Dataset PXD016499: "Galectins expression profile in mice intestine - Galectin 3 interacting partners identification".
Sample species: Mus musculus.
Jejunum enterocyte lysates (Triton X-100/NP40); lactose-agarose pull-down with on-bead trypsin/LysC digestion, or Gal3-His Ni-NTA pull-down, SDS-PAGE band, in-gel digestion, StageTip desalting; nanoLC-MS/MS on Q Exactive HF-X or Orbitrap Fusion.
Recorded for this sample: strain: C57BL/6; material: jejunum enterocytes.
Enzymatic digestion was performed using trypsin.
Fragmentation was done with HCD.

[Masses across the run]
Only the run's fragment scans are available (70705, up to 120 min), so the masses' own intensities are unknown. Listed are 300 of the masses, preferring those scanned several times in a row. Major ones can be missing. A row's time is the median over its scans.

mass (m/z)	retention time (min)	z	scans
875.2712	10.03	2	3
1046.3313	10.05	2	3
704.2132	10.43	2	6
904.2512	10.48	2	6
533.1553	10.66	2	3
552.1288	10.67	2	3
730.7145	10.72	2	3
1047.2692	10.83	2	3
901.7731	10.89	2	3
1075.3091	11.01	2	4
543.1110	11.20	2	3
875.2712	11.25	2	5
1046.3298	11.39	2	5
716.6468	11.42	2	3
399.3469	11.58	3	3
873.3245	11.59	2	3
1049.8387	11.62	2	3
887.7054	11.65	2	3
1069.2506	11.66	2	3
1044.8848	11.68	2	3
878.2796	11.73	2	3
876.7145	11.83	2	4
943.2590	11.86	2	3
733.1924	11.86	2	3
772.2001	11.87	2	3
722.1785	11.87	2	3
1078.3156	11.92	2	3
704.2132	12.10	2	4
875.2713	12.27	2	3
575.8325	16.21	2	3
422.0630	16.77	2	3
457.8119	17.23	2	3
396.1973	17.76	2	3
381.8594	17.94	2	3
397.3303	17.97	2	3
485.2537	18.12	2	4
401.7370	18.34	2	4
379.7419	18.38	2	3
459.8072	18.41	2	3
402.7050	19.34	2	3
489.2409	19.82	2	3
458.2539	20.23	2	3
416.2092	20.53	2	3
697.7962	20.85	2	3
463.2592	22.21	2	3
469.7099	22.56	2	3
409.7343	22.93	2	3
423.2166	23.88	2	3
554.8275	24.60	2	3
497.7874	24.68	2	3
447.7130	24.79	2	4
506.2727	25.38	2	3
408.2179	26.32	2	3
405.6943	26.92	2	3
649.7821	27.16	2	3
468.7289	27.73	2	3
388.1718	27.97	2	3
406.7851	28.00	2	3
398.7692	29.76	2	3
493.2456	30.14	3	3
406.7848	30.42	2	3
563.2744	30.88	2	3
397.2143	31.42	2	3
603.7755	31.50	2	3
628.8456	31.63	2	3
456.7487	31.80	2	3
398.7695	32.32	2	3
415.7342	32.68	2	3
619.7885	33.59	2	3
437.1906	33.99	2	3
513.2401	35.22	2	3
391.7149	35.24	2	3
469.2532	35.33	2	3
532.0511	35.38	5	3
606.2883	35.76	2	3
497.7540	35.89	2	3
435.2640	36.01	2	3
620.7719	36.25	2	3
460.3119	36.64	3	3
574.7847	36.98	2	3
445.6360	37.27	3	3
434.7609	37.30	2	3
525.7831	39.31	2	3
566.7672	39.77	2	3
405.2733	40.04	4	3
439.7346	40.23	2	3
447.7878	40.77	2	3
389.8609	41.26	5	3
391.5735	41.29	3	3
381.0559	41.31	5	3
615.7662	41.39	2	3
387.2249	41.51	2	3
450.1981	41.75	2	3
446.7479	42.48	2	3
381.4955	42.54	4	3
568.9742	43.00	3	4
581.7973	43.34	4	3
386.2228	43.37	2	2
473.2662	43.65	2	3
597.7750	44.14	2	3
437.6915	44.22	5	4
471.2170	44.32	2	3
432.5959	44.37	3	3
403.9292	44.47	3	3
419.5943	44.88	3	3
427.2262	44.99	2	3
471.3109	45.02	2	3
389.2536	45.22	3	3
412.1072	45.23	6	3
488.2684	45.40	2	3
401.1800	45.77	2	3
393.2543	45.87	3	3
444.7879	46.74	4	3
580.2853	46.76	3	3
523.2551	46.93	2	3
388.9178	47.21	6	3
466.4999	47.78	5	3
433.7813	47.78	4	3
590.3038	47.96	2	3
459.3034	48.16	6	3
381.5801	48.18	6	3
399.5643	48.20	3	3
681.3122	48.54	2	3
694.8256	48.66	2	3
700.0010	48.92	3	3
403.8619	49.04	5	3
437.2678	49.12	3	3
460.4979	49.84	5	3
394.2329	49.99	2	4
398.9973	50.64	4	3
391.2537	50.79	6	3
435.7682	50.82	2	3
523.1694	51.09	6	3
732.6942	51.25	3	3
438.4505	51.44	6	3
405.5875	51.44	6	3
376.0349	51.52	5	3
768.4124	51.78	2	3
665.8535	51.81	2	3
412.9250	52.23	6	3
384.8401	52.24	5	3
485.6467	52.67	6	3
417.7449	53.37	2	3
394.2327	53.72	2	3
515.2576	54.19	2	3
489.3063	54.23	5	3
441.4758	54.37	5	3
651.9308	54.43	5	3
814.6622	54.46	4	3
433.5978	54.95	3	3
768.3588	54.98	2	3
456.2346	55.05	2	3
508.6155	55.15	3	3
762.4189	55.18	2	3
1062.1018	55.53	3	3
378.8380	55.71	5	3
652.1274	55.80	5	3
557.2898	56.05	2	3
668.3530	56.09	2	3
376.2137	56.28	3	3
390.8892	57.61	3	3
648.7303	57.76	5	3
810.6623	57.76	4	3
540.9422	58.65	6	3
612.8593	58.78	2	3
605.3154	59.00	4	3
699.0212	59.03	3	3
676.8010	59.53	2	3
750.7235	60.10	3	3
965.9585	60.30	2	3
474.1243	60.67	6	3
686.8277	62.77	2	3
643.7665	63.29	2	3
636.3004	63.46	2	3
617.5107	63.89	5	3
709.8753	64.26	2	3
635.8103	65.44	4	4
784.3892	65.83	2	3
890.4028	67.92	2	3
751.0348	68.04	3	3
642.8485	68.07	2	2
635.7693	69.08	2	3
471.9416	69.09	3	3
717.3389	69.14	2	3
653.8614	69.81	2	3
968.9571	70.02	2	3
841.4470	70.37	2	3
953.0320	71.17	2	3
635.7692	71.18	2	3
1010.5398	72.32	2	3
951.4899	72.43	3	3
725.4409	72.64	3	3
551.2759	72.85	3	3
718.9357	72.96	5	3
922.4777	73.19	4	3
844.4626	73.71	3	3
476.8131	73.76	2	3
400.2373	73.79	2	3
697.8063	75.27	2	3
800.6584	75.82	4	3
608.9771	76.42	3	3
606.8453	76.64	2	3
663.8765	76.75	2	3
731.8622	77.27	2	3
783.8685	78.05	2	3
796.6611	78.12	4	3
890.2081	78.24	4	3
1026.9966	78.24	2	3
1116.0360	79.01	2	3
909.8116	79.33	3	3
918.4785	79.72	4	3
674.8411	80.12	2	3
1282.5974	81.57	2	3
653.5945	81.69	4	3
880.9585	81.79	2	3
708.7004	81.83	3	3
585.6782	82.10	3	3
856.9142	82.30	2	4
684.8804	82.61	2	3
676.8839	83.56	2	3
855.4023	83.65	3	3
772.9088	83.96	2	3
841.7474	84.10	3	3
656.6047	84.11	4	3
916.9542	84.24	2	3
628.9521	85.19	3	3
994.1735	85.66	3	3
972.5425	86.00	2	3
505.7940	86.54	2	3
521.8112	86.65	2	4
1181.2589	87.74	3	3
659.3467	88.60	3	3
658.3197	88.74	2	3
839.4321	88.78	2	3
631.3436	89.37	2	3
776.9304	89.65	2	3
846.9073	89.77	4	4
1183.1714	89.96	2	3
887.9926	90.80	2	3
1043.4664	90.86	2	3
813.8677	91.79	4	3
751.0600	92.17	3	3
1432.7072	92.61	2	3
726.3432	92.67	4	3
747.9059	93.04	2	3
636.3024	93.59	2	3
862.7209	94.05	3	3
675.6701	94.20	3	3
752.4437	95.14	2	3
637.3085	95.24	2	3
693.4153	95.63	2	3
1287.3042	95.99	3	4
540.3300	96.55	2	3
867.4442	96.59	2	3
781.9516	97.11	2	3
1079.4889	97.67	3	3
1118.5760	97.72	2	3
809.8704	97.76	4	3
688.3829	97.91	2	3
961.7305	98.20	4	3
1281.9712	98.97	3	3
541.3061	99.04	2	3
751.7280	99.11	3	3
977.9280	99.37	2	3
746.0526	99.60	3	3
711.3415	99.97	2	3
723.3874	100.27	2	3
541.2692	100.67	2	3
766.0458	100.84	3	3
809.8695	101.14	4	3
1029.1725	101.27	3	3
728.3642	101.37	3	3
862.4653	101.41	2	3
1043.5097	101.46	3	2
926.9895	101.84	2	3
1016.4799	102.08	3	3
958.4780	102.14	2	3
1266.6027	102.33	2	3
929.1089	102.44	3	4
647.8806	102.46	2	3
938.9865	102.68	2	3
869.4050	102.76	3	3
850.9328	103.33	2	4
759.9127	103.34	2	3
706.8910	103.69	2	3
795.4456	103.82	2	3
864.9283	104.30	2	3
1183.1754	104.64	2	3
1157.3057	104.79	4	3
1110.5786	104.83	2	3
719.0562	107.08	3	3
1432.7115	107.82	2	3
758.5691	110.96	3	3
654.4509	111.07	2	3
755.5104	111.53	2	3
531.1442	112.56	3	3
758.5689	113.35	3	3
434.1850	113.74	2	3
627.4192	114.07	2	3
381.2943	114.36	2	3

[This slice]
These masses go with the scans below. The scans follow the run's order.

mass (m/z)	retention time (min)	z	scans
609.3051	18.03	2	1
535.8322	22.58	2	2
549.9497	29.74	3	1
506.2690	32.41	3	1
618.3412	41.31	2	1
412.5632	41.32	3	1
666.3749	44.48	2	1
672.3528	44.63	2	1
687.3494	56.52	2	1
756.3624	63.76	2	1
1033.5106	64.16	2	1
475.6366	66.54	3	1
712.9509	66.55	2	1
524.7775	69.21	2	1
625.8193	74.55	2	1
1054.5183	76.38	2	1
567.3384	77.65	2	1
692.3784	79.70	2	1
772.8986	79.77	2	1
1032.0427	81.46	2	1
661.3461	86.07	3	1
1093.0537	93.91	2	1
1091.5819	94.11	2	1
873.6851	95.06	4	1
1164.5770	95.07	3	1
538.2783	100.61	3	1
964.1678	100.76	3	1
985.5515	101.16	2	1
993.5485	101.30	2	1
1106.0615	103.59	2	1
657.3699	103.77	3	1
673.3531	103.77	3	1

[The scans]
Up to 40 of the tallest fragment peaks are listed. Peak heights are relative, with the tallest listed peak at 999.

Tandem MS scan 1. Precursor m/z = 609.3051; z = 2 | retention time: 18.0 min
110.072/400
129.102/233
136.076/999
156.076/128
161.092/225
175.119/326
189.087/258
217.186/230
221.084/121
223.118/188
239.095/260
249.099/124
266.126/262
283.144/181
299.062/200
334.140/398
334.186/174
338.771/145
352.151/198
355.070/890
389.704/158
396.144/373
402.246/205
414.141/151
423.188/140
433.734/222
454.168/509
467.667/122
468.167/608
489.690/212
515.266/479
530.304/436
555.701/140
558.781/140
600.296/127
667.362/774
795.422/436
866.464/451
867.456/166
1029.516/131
Explained peaks:
* 175.119 = y1
* 402.246 = y3
* 530.304 = y4
* 667.362 = y5
* 334.186 = y5^2
* 795.422 = y6
* 866.464 = y7
* 433.734 = y7^2
* 1029.516 = y8
* 515.266 = y8^2
* 558.781 = y9^2
* 189.087 = b2
* 352.151 = b3
* 423.188 = b4
* 389.704 = y6-NH3^2
* 334.140 = b3-H2O
* 161.092 = a2
* 600.296 = p-H2O^2
* 266.126 = int(QH)
* 110.072 = immonium H
* 136.076 = immonium Y
Best hit: TSYAQHQQVR
Est. probability: 0.99

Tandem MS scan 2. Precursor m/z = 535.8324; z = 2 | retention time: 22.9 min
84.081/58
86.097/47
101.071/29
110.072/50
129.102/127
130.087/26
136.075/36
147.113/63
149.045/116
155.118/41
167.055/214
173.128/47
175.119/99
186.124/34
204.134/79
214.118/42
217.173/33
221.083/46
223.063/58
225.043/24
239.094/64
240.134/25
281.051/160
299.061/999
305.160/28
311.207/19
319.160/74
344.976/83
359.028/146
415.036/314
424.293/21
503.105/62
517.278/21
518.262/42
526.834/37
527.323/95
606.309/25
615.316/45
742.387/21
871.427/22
Explained peaks: nothing assigned
Best hit: none found

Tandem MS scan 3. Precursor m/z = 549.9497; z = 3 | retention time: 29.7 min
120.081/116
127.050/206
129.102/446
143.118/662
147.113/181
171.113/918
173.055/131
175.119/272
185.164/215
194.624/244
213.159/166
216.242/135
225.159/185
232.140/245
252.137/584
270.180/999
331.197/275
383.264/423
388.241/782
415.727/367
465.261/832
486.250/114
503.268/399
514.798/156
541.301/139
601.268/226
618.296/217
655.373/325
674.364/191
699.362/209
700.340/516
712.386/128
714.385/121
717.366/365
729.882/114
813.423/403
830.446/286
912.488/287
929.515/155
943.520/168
Explained peaks:
* 147.113 = y1
* 331.197 = y3
* 655.373 = y6
* 674.364 = y12^2
* 173.055 = b2
* 129.102 = y1-H2O
* 541.301 = y5-NH3
* 729.882 = y13-NH3^2
* 120.081 = immonium F
Best hit: GDQTQSTFKPVQPSK
Est. probability: 0.90

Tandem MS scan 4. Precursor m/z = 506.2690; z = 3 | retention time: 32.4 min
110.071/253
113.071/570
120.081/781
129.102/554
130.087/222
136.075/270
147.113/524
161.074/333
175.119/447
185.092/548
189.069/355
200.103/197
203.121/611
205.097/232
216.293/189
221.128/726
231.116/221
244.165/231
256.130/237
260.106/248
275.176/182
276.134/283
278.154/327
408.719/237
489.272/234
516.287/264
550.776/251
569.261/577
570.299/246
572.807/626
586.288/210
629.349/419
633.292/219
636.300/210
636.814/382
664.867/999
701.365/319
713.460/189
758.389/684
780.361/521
Explained peaks:
* 175.119 = y1
* 408.719 = y6^2
* 572.807 = y9^2
* 629.349 = y10^2
* 664.867 = y11^2
* 189.069 = b2
* 260.106 = b3
* 701.365 = b7
* 278.154 = b6-NH3^2
* 161.074 = a2
Best hit: GMALAKEIRDQER
Est. probability: 0.90

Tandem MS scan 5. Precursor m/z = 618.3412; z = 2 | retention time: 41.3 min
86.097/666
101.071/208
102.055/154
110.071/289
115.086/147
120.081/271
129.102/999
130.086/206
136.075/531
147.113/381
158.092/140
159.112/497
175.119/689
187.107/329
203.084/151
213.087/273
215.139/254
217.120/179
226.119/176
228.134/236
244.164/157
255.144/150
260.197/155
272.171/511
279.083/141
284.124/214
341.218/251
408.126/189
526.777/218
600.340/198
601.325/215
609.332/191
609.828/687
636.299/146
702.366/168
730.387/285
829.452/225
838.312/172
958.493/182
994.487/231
Explained peaks:
* 175.119 = y1
* 158.092 = y1-NH3
* 609.332 = p-H2O^2
* 609.828 = p-NH3^2
* 86.097 = immonium L/I
* 102.055 = immonium E
* 136.075 = immonium Y
Best hit: REVEYIALSR
Est. probability: 0.60
Next best: anything else - 0.40

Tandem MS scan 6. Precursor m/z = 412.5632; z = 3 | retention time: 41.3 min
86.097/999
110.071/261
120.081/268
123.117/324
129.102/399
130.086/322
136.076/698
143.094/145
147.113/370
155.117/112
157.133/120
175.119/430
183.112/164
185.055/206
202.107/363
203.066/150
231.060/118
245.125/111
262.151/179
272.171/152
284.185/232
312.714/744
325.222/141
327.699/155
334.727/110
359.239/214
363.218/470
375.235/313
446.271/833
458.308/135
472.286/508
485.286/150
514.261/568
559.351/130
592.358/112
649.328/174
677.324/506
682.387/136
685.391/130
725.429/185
Explained peaks:
* 175.119 = y1
* 262.151 = y2
* 375.235 = y3
* 446.271 = y4
* 559.351 = y5
* 514.261 = b4
* 677.324 = b5
* 245.125 = y2-NH3
* 649.328 = a5
* 86.097 = immonium L/I
* 136.076 = immonium Y
Best hit: REVEYIALSR
Est. probability: 0.99

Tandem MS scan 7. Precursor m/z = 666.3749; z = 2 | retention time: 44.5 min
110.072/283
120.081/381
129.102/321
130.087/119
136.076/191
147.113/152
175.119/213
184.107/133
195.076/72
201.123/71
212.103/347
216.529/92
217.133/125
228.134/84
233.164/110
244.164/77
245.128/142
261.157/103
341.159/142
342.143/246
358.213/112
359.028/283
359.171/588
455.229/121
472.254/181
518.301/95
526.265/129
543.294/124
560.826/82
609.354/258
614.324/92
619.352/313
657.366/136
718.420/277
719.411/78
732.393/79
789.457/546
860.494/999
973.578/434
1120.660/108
Explained peaks:
* 147.113 = y1
* 518.301 = y4
* 619.352 = y5
* 718.420 = y6
* 789.457 = y7
* 860.494 = y8
* 973.578 = y9
* 560.826 = y10^2
* 609.354 = y11^2
* 212.103 = b2
* 359.171 = b3
* 472.254 = b4
* 543.294 = b5
* 614.324 = b6
* 129.102 = y1-H2O
* 130.087 = y1-NH3
* 195.076 = b2-NH3
* 341.159 = b3-H2O
* 342.143 = b3-NH3
* 455.229 = b4-NH3
* 526.265 = b5-NH3
* 184.107 = a2
* 657.366 = p-H2O^2
* 201.123 = int(VT)
* 217.133 = int(PF-CO)
* 245.128 = int(PF)
* 358.213 = int(PFL)
* 120.081 = immonium F
Best hit: NPFLAAVTTNRK
Est. probability: 0.99

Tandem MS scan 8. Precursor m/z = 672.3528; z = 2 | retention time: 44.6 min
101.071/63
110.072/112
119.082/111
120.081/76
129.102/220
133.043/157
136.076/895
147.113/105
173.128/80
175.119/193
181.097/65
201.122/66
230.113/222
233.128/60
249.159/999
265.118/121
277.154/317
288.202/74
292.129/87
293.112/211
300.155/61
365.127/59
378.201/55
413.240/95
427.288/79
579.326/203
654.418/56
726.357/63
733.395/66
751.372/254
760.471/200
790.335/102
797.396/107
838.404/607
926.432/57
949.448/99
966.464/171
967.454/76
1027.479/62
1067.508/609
Explained peaks:
* 147.113 = y1
* 760.471 = y7
* 293.112 = b2
* 129.102 = y1-H2O
* 265.118 = a2
* 101.071 = immonium Q
* 120.081 = immonium F
* 136.076 = immonium Y
Best hit: YEYQPFAGKIK
Est. probability: 0.90

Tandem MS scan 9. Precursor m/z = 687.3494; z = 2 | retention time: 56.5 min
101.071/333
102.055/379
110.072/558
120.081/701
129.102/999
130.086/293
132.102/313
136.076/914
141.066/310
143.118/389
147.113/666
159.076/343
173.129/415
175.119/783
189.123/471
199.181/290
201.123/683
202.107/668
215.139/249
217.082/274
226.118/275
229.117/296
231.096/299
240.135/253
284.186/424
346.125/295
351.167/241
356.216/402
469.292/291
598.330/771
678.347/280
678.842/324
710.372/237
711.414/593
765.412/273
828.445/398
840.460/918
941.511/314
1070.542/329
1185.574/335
Explained peaks:
* 132.102 = y1
* 189.123 = y2
* 469.292 = b4
* 598.330 = b5
* 711.414 = b6
* 356.216 = b6^2
* 840.460 = b7
* 941.511 = b8
* 1070.542 = b9
* 1185.574 = b10
* 678.347 = p-H2O^2
* 678.842 = p-NH3^2
* 346.125 = int(TED)
* 101.071 = immonium Q
* 102.055 = immonium E
Best hit: RQLAELETEDGL
Est. probability: 0.99

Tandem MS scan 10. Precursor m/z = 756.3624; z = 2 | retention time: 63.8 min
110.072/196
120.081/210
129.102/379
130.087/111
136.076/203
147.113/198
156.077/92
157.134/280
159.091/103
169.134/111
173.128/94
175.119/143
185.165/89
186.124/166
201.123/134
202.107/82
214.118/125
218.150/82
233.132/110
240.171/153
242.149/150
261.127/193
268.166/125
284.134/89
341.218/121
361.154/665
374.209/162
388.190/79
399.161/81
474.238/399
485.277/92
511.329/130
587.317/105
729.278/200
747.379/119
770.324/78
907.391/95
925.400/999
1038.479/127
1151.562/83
Explained peaks:
* 156.077 = y1
* 284.134 = y3
* 399.161 = y4
* 729.278 = y8
* 925.400 = y10
* 1038.479 = y11
* 1151.562 = y12
* 214.118 = b2
* 361.154 = b3
* 474.238 = b4
* 587.317 = b5
* 907.391 = y10-H2O
* 186.124 = a2
* 233.132 = int(M(ox)L-CO)
* 261.127 = int(M(ox)L)
* 374.209 = int(M(ox)LL)
* 110.072 = immonium H
Best hit: NVM(ox)LLPVGSADDGAH
Est. probability: 0.99

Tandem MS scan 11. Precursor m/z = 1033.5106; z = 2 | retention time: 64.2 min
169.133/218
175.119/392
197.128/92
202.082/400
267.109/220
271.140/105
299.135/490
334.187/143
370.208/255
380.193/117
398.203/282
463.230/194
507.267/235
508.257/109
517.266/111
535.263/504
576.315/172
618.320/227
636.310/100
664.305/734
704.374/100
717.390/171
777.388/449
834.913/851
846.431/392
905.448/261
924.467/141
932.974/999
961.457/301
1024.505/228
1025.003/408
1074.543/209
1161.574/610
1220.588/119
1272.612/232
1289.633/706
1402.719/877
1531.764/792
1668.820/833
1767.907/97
Explained peaks:
* 175.119 = y1
* 618.320 = y5
* 717.390 = y6
* 846.431 = y7
* 961.457 = y8
* 1074.543 = y9
* 1161.574 = y10
* 1289.633 = y11
* 1402.719 = y12
* 1531.764 = y13
* 1668.820 = y14
* 834.913 = y14^2
* 932.974 = y16^2
* 202.082 = b2
* 299.135 = b3
* 398.203 = b4
* 535.263 = b5
* 664.305 = b6
* 777.388 = b7
* 905.448 = b8
* 1220.588 = b11
* 1272.612 = y11-NH3
* 636.310 = y11-H2O^2
* 924.467 = y16-NH3^2
* 380.193 = b4-H2O
* 271.140 = a3
* 370.208 = a4
* 507.267 = a5
* 1024.505 = p-H2O^2
* 1025.003 = p-NH3^2
* 169.133 = int(PV-CO)
* 197.128 = int(PV)
* 267.109 = int(HE)
* 334.187 = int(PVH)
* 463.230 = int(PVHE)
* 576.315 = int(PVHEI)
* 704.374 = int(PVHEIQ)
Best hit: SNPVHEIQSLDEVTNLDR
Est. probability: 0.99

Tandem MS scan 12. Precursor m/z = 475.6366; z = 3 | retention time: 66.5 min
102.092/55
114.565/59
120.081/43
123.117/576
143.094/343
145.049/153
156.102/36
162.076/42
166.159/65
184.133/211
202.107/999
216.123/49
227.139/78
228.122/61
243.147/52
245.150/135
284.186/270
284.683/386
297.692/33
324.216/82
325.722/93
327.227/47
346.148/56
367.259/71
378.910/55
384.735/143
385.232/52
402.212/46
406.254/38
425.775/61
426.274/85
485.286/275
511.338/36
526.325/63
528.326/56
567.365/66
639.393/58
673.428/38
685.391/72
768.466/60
Explained peaks:
* 673.428 = y6
* 511.338 = b4
* 639.393 = b5
* 567.365 = b10-NH3^2
Best hit: LRLQQLATLIQK
Est. probability: 0.90

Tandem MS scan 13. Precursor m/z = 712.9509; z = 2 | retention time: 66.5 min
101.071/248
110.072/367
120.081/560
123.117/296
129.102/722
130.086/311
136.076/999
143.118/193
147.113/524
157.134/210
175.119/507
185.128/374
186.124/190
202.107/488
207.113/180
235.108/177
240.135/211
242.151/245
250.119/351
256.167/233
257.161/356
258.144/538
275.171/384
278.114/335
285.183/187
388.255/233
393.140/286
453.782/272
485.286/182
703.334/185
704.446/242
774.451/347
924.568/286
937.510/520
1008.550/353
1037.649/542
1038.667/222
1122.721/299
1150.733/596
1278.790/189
Explained peaks:
* 147.113 = y1
* 275.171 = y2
* 388.255 = y3
* 924.568 = b8
* 1037.649 = b9
* 1150.733 = b10
* 1278.790 = b11
* 129.102 = y1-H2O
* 130.086 = y1-NH3
* 257.161 = y2-H2O
* 258.144 = y2-NH3
* 453.782 = b8-H2O^2
* 704.446 = p-NH3^2
* 101.071 = immonium Q
Best hit: LRLQQLATLIQK
Est. probability: 0.90
Another precursor seems to contribute: IAAYAYSALSQIR, charge 2, m/z 713.89; its peaks: y1 175.119, b2 185.128, b3 256.167, y7 774.451, y8 937.510, y9 1008.550

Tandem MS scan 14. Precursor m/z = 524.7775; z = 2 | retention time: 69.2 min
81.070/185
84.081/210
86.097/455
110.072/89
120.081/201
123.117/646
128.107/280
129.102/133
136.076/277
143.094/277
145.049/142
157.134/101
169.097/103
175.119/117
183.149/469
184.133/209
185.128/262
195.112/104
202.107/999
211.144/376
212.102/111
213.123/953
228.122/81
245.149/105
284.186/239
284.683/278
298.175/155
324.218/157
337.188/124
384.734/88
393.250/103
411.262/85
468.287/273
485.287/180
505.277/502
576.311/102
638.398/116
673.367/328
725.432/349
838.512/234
Explained peaks:
* 505.277 = y4
* 576.311 = y5
* 673.367 = y6
* 337.188 = y6^2
* 213.123 = b2
* 129.102 = y1-H2O
* 195.112 = b2-H2O
* 128.107 = a1
* 185.128 = a2
* 84.081 = immonium K-NH3
* 86.097 = immonium L/I
* 120.081 = immonium F
* 136.076 = immonium Y
Best hit: (ac)-IGYPAPNFK
Est. probability: 0.75
Next best: anything else - 0.25

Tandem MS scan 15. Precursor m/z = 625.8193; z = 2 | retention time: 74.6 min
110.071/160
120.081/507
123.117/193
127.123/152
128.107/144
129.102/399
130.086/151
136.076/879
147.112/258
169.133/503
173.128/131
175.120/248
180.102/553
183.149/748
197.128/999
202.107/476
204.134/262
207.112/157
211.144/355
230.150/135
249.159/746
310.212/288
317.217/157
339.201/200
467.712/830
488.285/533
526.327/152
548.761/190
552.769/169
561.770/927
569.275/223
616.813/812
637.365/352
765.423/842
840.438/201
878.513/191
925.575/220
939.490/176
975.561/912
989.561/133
Explained peaks: nothing assigned
Best hit: none found

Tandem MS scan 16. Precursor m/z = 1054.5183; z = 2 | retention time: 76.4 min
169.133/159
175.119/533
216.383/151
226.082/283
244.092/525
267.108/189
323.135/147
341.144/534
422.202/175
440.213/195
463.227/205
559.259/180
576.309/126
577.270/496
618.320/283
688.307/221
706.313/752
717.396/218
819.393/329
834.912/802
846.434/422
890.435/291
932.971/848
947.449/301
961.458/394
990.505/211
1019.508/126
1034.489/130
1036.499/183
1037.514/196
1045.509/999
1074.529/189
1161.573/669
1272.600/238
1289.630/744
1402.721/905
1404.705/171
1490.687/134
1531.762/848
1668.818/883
Against scan 11, the neutral mass is about 42.02 Da heavier. Recurring here: that scan's y8, y10, y11, y12, y13, y14, y14^2 and y16^2. Moved by the same mass: scan 11's b2 to 244.092, b3 to 341.144, b4 to 440.213, b5 to 577.270, b6 to 706.313.
Explained peaks:
* 175.119 = y1
* 618.320 = y5
* 846.434 = y7
* 961.458 = y8
* 1161.573 = y10
* 1289.630 = y11
* 1402.721 = y12
* 1531.762 = y13
* 1668.818 = y14
* 834.912 = y14^2
* 932.971 = y16^2
* 244.092 = b2
* 341.144 = b3
* 440.213 = b4
* 577.270 = b5
* 706.313 = b6
* 819.393 = b7
* 947.449 = b8
* 1034.489 = b9
* 1272.600 = y11-NH3
* 226.082 = b2-H2O
* 323.135 = b3-H2O
* 422.202 = b4-H2O
* 559.259 = b5-H2O
* 688.307 = b6-H2O
* 1045.509 = p-H2O^2
* 267.108 = int(HE)
* 463.227 = int(PVHE)
* 576.309 = int(PVHEI)
Best hit: (ac)-SNPVHEIQSLDEVTNLDR
Est. probability: 0.90

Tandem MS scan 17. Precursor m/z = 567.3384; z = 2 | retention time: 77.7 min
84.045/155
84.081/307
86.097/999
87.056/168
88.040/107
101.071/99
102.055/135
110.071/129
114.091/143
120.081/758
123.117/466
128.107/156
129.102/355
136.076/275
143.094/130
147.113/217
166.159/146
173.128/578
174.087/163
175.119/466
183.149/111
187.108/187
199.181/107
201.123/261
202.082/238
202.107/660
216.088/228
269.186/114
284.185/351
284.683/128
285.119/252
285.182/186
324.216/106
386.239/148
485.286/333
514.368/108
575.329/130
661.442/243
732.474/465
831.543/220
Explained peaks:
* 175.119 = y1
* 514.368 = y4
* 661.442 = y5
* 732.474 = y6
* 831.543 = y7
* 202.082 = b2
* 285.119 = b3-H2O
* 87.056 = a1
* 174.087 = a2
* 86.097 = immonium L/I
* 120.081 = immonium F
Best hit: NSTVAFLLLR
Est. probability: 0.99

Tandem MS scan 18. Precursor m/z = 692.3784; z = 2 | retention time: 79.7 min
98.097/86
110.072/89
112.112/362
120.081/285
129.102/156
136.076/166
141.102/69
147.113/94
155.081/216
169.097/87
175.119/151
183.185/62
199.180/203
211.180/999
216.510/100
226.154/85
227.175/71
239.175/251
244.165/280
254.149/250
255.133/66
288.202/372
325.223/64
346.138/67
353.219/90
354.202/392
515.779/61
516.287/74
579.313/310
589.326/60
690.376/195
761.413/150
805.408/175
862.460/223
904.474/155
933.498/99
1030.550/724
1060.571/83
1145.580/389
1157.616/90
Explained peaks:
* 175.119 = y1
* 288.202 = y2
* 589.326 = y5
* 690.376 = y6
* 761.413 = y7
* 862.460 = y8
* 933.498 = y9
* 1030.550 = y10
* 515.779 = y10^2
* 1145.580 = y11
* 239.175 = b2
* 354.202 = b3
* 98.097 = a1
* 211.180 = a2
* 141.102 = int(PA-CO)
* 169.097 = int(PA)
Best hit: (+26)-VIDPATATSVDLR
Est. probability: 0.80
Next best: anything else - 0.20

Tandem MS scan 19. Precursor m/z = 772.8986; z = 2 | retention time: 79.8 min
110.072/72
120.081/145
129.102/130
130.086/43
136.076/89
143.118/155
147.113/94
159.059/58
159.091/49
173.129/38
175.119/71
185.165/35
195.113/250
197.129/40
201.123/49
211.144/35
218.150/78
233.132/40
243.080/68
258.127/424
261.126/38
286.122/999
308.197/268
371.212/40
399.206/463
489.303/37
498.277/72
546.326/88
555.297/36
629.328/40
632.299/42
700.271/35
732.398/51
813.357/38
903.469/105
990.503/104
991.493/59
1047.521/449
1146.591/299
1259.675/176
Explained peaks:
* 147.113 = y1
* 218.150 = y2
* 489.303 = y5
* 546.326 = y6
* 732.398 = y7
* 903.469 = y9
* 990.503 = y10
* 1047.521 = y11
* 1146.591 = y12
* 1259.675 = y13
* 286.122 = b2
* 399.206 = b3
* 498.277 = b4
* 555.297 = b5
* 129.102 = y1-H2O
* 130.086 = y1-NH3
* 201.123 = y2-NH3
* 258.127 = a2
* 371.212 = a3
* 159.091 = immonium W
Best hit: (+26)-VC(cam)IVGSGNWGSAIAK
Est. probability: 0.90

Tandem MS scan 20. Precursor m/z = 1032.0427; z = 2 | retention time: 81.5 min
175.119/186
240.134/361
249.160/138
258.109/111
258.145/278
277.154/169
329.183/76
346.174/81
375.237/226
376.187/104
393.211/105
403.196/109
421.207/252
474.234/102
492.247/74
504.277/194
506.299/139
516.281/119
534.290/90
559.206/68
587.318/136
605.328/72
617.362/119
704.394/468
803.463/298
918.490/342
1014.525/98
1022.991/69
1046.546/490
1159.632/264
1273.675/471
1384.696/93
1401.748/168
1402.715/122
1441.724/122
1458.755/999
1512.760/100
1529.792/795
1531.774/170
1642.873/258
Explained peaks:
* 175.119 = y1
* 375.237 = y3
* 504.277 = y4
* 617.362 = y5
* 704.394 = y6
* 803.463 = y7
* 918.490 = y8
* 1046.546 = y9
* 1159.632 = y10
* 1273.675 = y11
* 1458.755 = y13
* 1529.792 = y14
* 1642.873 = y15
* 258.145 = b3
* 421.207 = b4
* 534.290 = b5
* 605.328 = b6
* 1384.696 = y12-NH3
* 1441.724 = y13-NH3
* 1512.760 = y14-NH3
* 240.134 = b3-H2O
* 403.196 = b4-H2O
* 516.281 = b5-H2O
* 587.318 = b6-H2O
* 393.211 = a4
* 506.299 = a5
* 249.160 = int(IY-CO)
* 277.154 = int(IY)
Best hit: GSIYLAGQNLQDVSLESLR
Est. probability: 0.99

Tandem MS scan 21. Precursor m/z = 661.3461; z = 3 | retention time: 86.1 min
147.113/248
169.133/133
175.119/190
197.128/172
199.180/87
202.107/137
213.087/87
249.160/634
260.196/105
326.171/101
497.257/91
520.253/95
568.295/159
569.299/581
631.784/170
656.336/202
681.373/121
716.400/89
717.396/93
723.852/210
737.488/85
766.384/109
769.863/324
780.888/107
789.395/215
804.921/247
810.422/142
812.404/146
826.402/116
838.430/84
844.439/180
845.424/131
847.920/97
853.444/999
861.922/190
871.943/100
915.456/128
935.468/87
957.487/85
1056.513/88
Explained peaks: nothing assigned
Best hit: no peptide assigned

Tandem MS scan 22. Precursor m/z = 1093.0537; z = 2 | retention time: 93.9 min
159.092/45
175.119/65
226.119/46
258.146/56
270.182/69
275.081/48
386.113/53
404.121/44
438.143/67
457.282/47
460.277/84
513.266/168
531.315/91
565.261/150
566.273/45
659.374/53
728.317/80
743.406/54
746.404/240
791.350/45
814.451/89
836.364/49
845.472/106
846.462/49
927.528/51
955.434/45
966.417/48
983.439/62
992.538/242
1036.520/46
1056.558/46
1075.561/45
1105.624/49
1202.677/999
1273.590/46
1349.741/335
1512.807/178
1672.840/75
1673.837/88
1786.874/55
Explained peaks:
* 460.277 = y4
* 531.315 = y5
* 659.374 = y6
* 746.404 = y7
* 845.472 = y8
* 992.538 = y9
* 1105.624 = y10
* 1202.677 = y11
* 1349.741 = y12
* 1512.807 = y13
* 1672.840 = y14
* 1786.874 = y15
* 1036.520 = y18^2
* 270.182 = b3
* 513.266 = b5
* 836.364 = b7
* 983.439 = b8
* 258.146 = y2-H2O
* 955.434 = a8
* 275.081 = int(NC(cam))
* 386.113 = int(ENC(cam)-H2O)
* 404.121 = int(ENC(cam))
* 438.143 = int(NC(cam)Y)
* 457.282 = int(PIFV)
* 1673.837 = y14 M+1
Best hit: LGVENC(cam)YFPIFVSQAALEK
Est. probability: 0.99

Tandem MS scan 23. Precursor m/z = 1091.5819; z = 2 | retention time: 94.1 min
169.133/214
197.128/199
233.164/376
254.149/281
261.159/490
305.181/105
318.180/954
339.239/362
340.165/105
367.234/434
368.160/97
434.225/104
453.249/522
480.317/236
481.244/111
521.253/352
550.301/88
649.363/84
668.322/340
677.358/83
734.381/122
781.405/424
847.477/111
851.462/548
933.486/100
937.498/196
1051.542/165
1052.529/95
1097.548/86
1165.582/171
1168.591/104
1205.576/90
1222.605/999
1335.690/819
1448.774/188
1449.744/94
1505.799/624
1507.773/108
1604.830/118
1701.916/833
Explained peaks:
* 305.181 = y3
* 434.225 = y4
* 521.253 = y5
* 668.322 = y6
* 781.405 = y7
* 937.498 = y9
* 1051.542 = y10
* 1165.582 = y11
* 1222.605 = y12
* 1335.690 = y13
* 1448.774 = y14
* 1505.799 = y15
* 1701.916 = y17
* 851.462 = y17^2
* 261.159 = b2
* 318.180 = b3
* 481.244 = b4
* 677.358 = b6
* 734.381 = b7
* 847.477 = b8
* 1205.576 = y12-NH3
* 233.164 = a2
* 453.249 = a4
* 169.133 = int(PV-CO)
* 197.128 = int(PV)
* 254.149 = int(PVG)
* 367.234 = int(PVGI)
* 368.160 = int(FGY)
* 480.317 = int(PVGII)
Best hit: IFGYPVGIIGNNGVLFSESAK
Est. probability: 0.99

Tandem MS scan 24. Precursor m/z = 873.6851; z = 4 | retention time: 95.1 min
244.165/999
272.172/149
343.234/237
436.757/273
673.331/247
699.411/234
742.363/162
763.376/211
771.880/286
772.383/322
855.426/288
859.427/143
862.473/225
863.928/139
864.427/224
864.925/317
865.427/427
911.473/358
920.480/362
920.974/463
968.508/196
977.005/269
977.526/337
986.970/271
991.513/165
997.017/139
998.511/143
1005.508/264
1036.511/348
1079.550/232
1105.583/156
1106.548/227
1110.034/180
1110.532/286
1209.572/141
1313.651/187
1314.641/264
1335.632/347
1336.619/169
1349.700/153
Explained peaks:
* 244.165 = y2
* 343.234 = y3
* 699.411 = y6
* 862.473 = y7
* 991.513 = y8
* 1106.548 = y9
* 1335.632 = y11
* 1209.572 = b11
* 771.880 = b14^2
* 863.928 = b16^2
* 920.480 = b17^2
* 977.005 = b18^2
* 1005.508 = b19^2
* 772.383 = b7-NH3
* 859.427 = b8-NH3
* 763.376 = b14-NH3^2
* 855.426 = b16-NH3^2
* 911.473 = b17-H2O^2
* 968.508 = b18-NH3^2
* 997.017 = b19-NH3^2
* 864.427 = b16^2 M+1
* 864.925 = b16^2 M+2
* 865.427 = b16^2 M+3
* 920.974 = b17^2 M+1
Best hit: HPQELLASADFHPVPSIIGFNN(deam)DEYGWIVPK
Est. probability: 0.40
Next best: HPQELLASADFHPVPSIIGFN(deam)NDEYGWIVPK - 0.40; anything else - 0.20

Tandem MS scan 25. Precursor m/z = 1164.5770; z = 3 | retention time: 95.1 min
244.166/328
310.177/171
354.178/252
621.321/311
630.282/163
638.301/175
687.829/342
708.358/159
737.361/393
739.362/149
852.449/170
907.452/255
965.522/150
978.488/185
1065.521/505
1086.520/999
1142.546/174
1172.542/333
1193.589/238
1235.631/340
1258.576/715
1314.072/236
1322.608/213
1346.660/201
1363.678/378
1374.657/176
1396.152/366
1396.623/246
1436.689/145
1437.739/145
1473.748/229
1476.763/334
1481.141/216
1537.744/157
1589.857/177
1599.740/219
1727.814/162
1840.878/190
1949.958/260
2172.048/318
Explained peaks: nothing assigned
Best hit: no reliable match

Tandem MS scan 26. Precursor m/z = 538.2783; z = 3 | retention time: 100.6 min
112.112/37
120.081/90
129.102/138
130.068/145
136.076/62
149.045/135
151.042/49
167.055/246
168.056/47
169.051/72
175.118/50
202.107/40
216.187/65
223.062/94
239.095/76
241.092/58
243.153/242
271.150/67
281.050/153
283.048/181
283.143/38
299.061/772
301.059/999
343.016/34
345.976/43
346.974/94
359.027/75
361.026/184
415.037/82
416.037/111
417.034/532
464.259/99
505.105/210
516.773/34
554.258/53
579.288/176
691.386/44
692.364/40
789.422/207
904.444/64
Explained peaks:
* 175.118 = y1
* 464.259 = y4
* 579.288 = y5
* 692.364 = y6
* 789.422 = y7
* 904.444 = y8
* 516.773 = y9^2
* 271.150 = b2
* 112.112 = a1
* 243.153 = a2
* 120.081 = immonium F
* 136.076 = immonium Y
Best hit: (+26)-LMYFKDPLDAFAR
Est. probability: 0.85
Next best: anything else - 0.15

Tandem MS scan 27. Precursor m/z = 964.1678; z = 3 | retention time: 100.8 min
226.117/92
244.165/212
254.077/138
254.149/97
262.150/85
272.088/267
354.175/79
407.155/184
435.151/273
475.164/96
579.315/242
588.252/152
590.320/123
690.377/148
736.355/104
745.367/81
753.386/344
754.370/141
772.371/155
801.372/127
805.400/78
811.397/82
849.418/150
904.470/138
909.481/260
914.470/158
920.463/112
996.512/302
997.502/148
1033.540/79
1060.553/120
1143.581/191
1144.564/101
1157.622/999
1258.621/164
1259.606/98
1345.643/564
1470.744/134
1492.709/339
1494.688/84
Explained peaks:
* 244.165 = y2
* 690.377 = y6
* 805.400 = y7
* 904.470 = y8
* 1060.553 = y10
* 1157.622 = y11
* 579.315 = y11^2
* 475.164 = b4
* 588.252 = b5
* 772.371 = b7
* 745.367 = b13^2
* 754.370 = b7-H2O
* 1258.621 = b23-H2O^2
* 254.149 = int(PGV)
Best hit: SEEEILAISKNFQMIPGVVDGEFLPK
Est. probability: 0.90

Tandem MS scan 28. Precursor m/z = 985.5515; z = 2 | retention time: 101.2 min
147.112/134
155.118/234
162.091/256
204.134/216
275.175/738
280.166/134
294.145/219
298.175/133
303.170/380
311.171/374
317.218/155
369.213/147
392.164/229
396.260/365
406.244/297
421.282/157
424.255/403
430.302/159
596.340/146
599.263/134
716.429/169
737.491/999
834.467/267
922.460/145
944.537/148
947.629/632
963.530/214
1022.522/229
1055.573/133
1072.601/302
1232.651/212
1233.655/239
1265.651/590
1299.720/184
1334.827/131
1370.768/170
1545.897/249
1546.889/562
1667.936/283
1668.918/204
Explained peaks:
* 147.112 = y1
* 716.429 = y7
* 944.537 = y9
* 1072.601 = y10
* 1299.720 = y12
* 1370.768 = y13
* 1667.936 = y16
* 834.467 = y16^2
* 303.170 = b2
* 1055.573 = y10-NH3
* 275.175 = a2
* 280.166 = int(PSL-H2O)
* 298.175 = int(PSL)
* 369.213 = int(PSLA)
* 596.340 = int(PSLANI)
Best hit: (+26)-LYPSLANIQEVSANIAIK
Est. probability: 0.35
Next best: anything else - 0.65

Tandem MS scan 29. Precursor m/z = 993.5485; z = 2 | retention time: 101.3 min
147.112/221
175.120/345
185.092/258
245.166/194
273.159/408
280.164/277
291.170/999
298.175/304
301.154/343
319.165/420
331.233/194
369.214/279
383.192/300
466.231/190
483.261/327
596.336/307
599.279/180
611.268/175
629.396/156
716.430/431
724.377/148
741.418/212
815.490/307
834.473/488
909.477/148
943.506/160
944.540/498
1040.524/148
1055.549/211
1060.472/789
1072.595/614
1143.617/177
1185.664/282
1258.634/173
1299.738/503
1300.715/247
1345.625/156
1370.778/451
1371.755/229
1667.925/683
Explained peaks:
* 147.112 = y1
* 331.233 = y3
* 629.396 = y6
* 716.430 = y7
* 815.490 = y8
* 944.540 = y9
* 1072.595 = y10
* 1185.664 = y11
* 1299.738 = y12
* 1370.778 = y13
* 1667.925 = y16
* 834.473 = y16^2
* 319.165 = b2
* 301.154 = b2-H2O
* 291.170 = a2
* 185.092 = int(PS)
* 280.164 = int(PSL-H2O)
* 298.175 = int(PSL)
* 369.214 = int(PSLA)
* 596.336 = int(PSLANI)
Best hit: (ac)-LYPSLANIQEVSANIAIK
Est. probability: 0.55
Next best: anything else - 0.45

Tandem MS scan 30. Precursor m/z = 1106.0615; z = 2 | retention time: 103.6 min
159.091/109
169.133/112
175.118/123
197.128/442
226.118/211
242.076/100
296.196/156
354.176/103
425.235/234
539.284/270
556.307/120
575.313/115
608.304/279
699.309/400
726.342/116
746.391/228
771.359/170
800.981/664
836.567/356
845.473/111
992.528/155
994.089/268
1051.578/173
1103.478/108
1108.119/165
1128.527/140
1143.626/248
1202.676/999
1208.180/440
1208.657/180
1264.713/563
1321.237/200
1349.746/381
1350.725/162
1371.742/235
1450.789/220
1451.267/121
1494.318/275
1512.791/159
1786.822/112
Compared with scan 22, the neutral mass is about 26.02 Da heavier. Shared peaks include that scan's y7, y8, y9, y11, y12 and y13. Moved by the same mass: that scan's b3 to 296.196, b5 to 539.284.
Explained peaks:
* 746.391 = y7
* 845.473 = y8
* 992.528 = y9
* 1202.676 = y11
* 1349.746 = y12
* 1512.791 = y13
* 197.128 = b2
* 296.196 = b3
* 425.235 = b4
* 539.284 = b5
* 699.309 = b6
* 169.133 = a2
Best hit: (+26)-LGVENC(cam)YFPIFVSQAALEK
Est. probability: 0.90

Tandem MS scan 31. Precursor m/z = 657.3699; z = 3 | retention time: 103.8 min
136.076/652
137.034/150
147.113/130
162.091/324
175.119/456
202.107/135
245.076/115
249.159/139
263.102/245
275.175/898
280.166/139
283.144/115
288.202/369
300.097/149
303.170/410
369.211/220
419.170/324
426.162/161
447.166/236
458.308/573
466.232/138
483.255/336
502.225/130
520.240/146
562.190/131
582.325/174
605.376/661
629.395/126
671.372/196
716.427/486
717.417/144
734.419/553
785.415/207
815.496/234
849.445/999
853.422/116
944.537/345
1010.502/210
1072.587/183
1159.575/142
Explained peaks:
* 147.113 = y1
* 629.395 = y6
* 716.427 = y7
* 815.496 = y8
* 944.537 = y9
* 1072.587 = y10
* 303.170 = b2
* 671.372 = b6
* 785.415 = b7
* 582.325 = b5-H2O
* 275.175 = a2
* 369.211 = int(PSLA)
* 483.255 = int(PSLAN)
* 136.076 = immonium Y
Best hit: (+26)-LYPSLANIQEVSANIAIK
Est. probability: 0.85
Next best: anything else - 0.15

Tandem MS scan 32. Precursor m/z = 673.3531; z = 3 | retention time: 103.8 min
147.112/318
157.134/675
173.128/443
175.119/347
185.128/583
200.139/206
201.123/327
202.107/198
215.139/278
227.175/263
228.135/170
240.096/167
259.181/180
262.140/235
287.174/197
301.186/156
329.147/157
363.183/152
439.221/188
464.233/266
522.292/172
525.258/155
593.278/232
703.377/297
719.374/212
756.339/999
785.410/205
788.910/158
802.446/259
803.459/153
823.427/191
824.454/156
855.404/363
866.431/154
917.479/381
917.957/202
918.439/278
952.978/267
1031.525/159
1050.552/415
Explained peaks:
* 147.112 = y1
* 262.140 = y2
* 363.183 = y3
* 464.233 = y4
* 593.278 = y5
* 756.339 = y6
* 855.404 = y7
* 917.479 = y15^2
* 952.978 = y16^2
* 185.128 = b2
* 823.427 = b7
* 1050.552 = b9
* 157.134 = a2
* 200.139 = int(LN-CO)
* 227.175 = int(LL)
* 228.135 = int(LN)
Best hit: LAEQFVLLNLVYETTDK and a sodium ion in place of a proton (+21.982 Da), position not fixed by the fragments
Est. probability: 0.90

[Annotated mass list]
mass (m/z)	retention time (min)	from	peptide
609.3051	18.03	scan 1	TSYAQHQQVR
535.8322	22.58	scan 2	unlabelled
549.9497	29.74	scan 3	GDQTQSTFKPVQPSK
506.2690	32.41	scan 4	GMALAKEIRDQER
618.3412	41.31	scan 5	REVEYIALSR (uncertain)
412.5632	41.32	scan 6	REVEYIALSR
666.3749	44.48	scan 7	NPFLAAVTTNRK
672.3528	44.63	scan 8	YEYQPFAGKIK
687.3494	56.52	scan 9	RQLAELETEDGL
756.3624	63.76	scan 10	NVM(ox)LLPVGSADDGAH
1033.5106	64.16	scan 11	SNPVHEIQSLDEVTNLDR
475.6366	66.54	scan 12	LRLQQLATLIQK
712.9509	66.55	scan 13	LRLQQLATLIQK
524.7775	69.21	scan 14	(ac)-IGYPAPNFK (uncertain)
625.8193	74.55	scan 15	unlabelled
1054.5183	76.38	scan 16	(ac)-SNPVHEIQSLDEVTNLDR
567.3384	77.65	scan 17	NSTVAFLLLR
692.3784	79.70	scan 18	(+26)-VIDPATATSVDLR (uncertain)
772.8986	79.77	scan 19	(+26)-VC(cam)IVGSGNWGSAIAK
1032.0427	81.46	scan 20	GSIYLAGQNLQDVSLESLR
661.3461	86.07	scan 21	unlabelled
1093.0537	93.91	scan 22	LGVENC(cam)YFPIFVSQAALEK
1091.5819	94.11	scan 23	IFGYPVGIIGNNGVLFSESAK
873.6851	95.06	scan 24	HPQELLASADFHPVPSIIGFNN(deam)DEYGWIVPK (site uncertain)
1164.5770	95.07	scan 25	unlabelled
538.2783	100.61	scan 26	(+26)-LMYFKDPLDAFAR
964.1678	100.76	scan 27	SEEEILAISKNFQMIPGVVDGEFLPK
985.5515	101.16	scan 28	(+26)-LYPSLANIQEVSANIAIK (only a guess)
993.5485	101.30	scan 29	(ac)-LYPSLANIQEVSANIAIK (uncertain)
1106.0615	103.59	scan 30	(+26)-LGVENC(cam)YFPIFVSQAALEK
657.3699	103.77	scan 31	(+26)-LYPSLANIQEVSANIAIK
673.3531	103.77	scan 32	LAEQFVLLNLVYETTDK plus a sodium ion in place of a proton (+21.982 Da), site not determined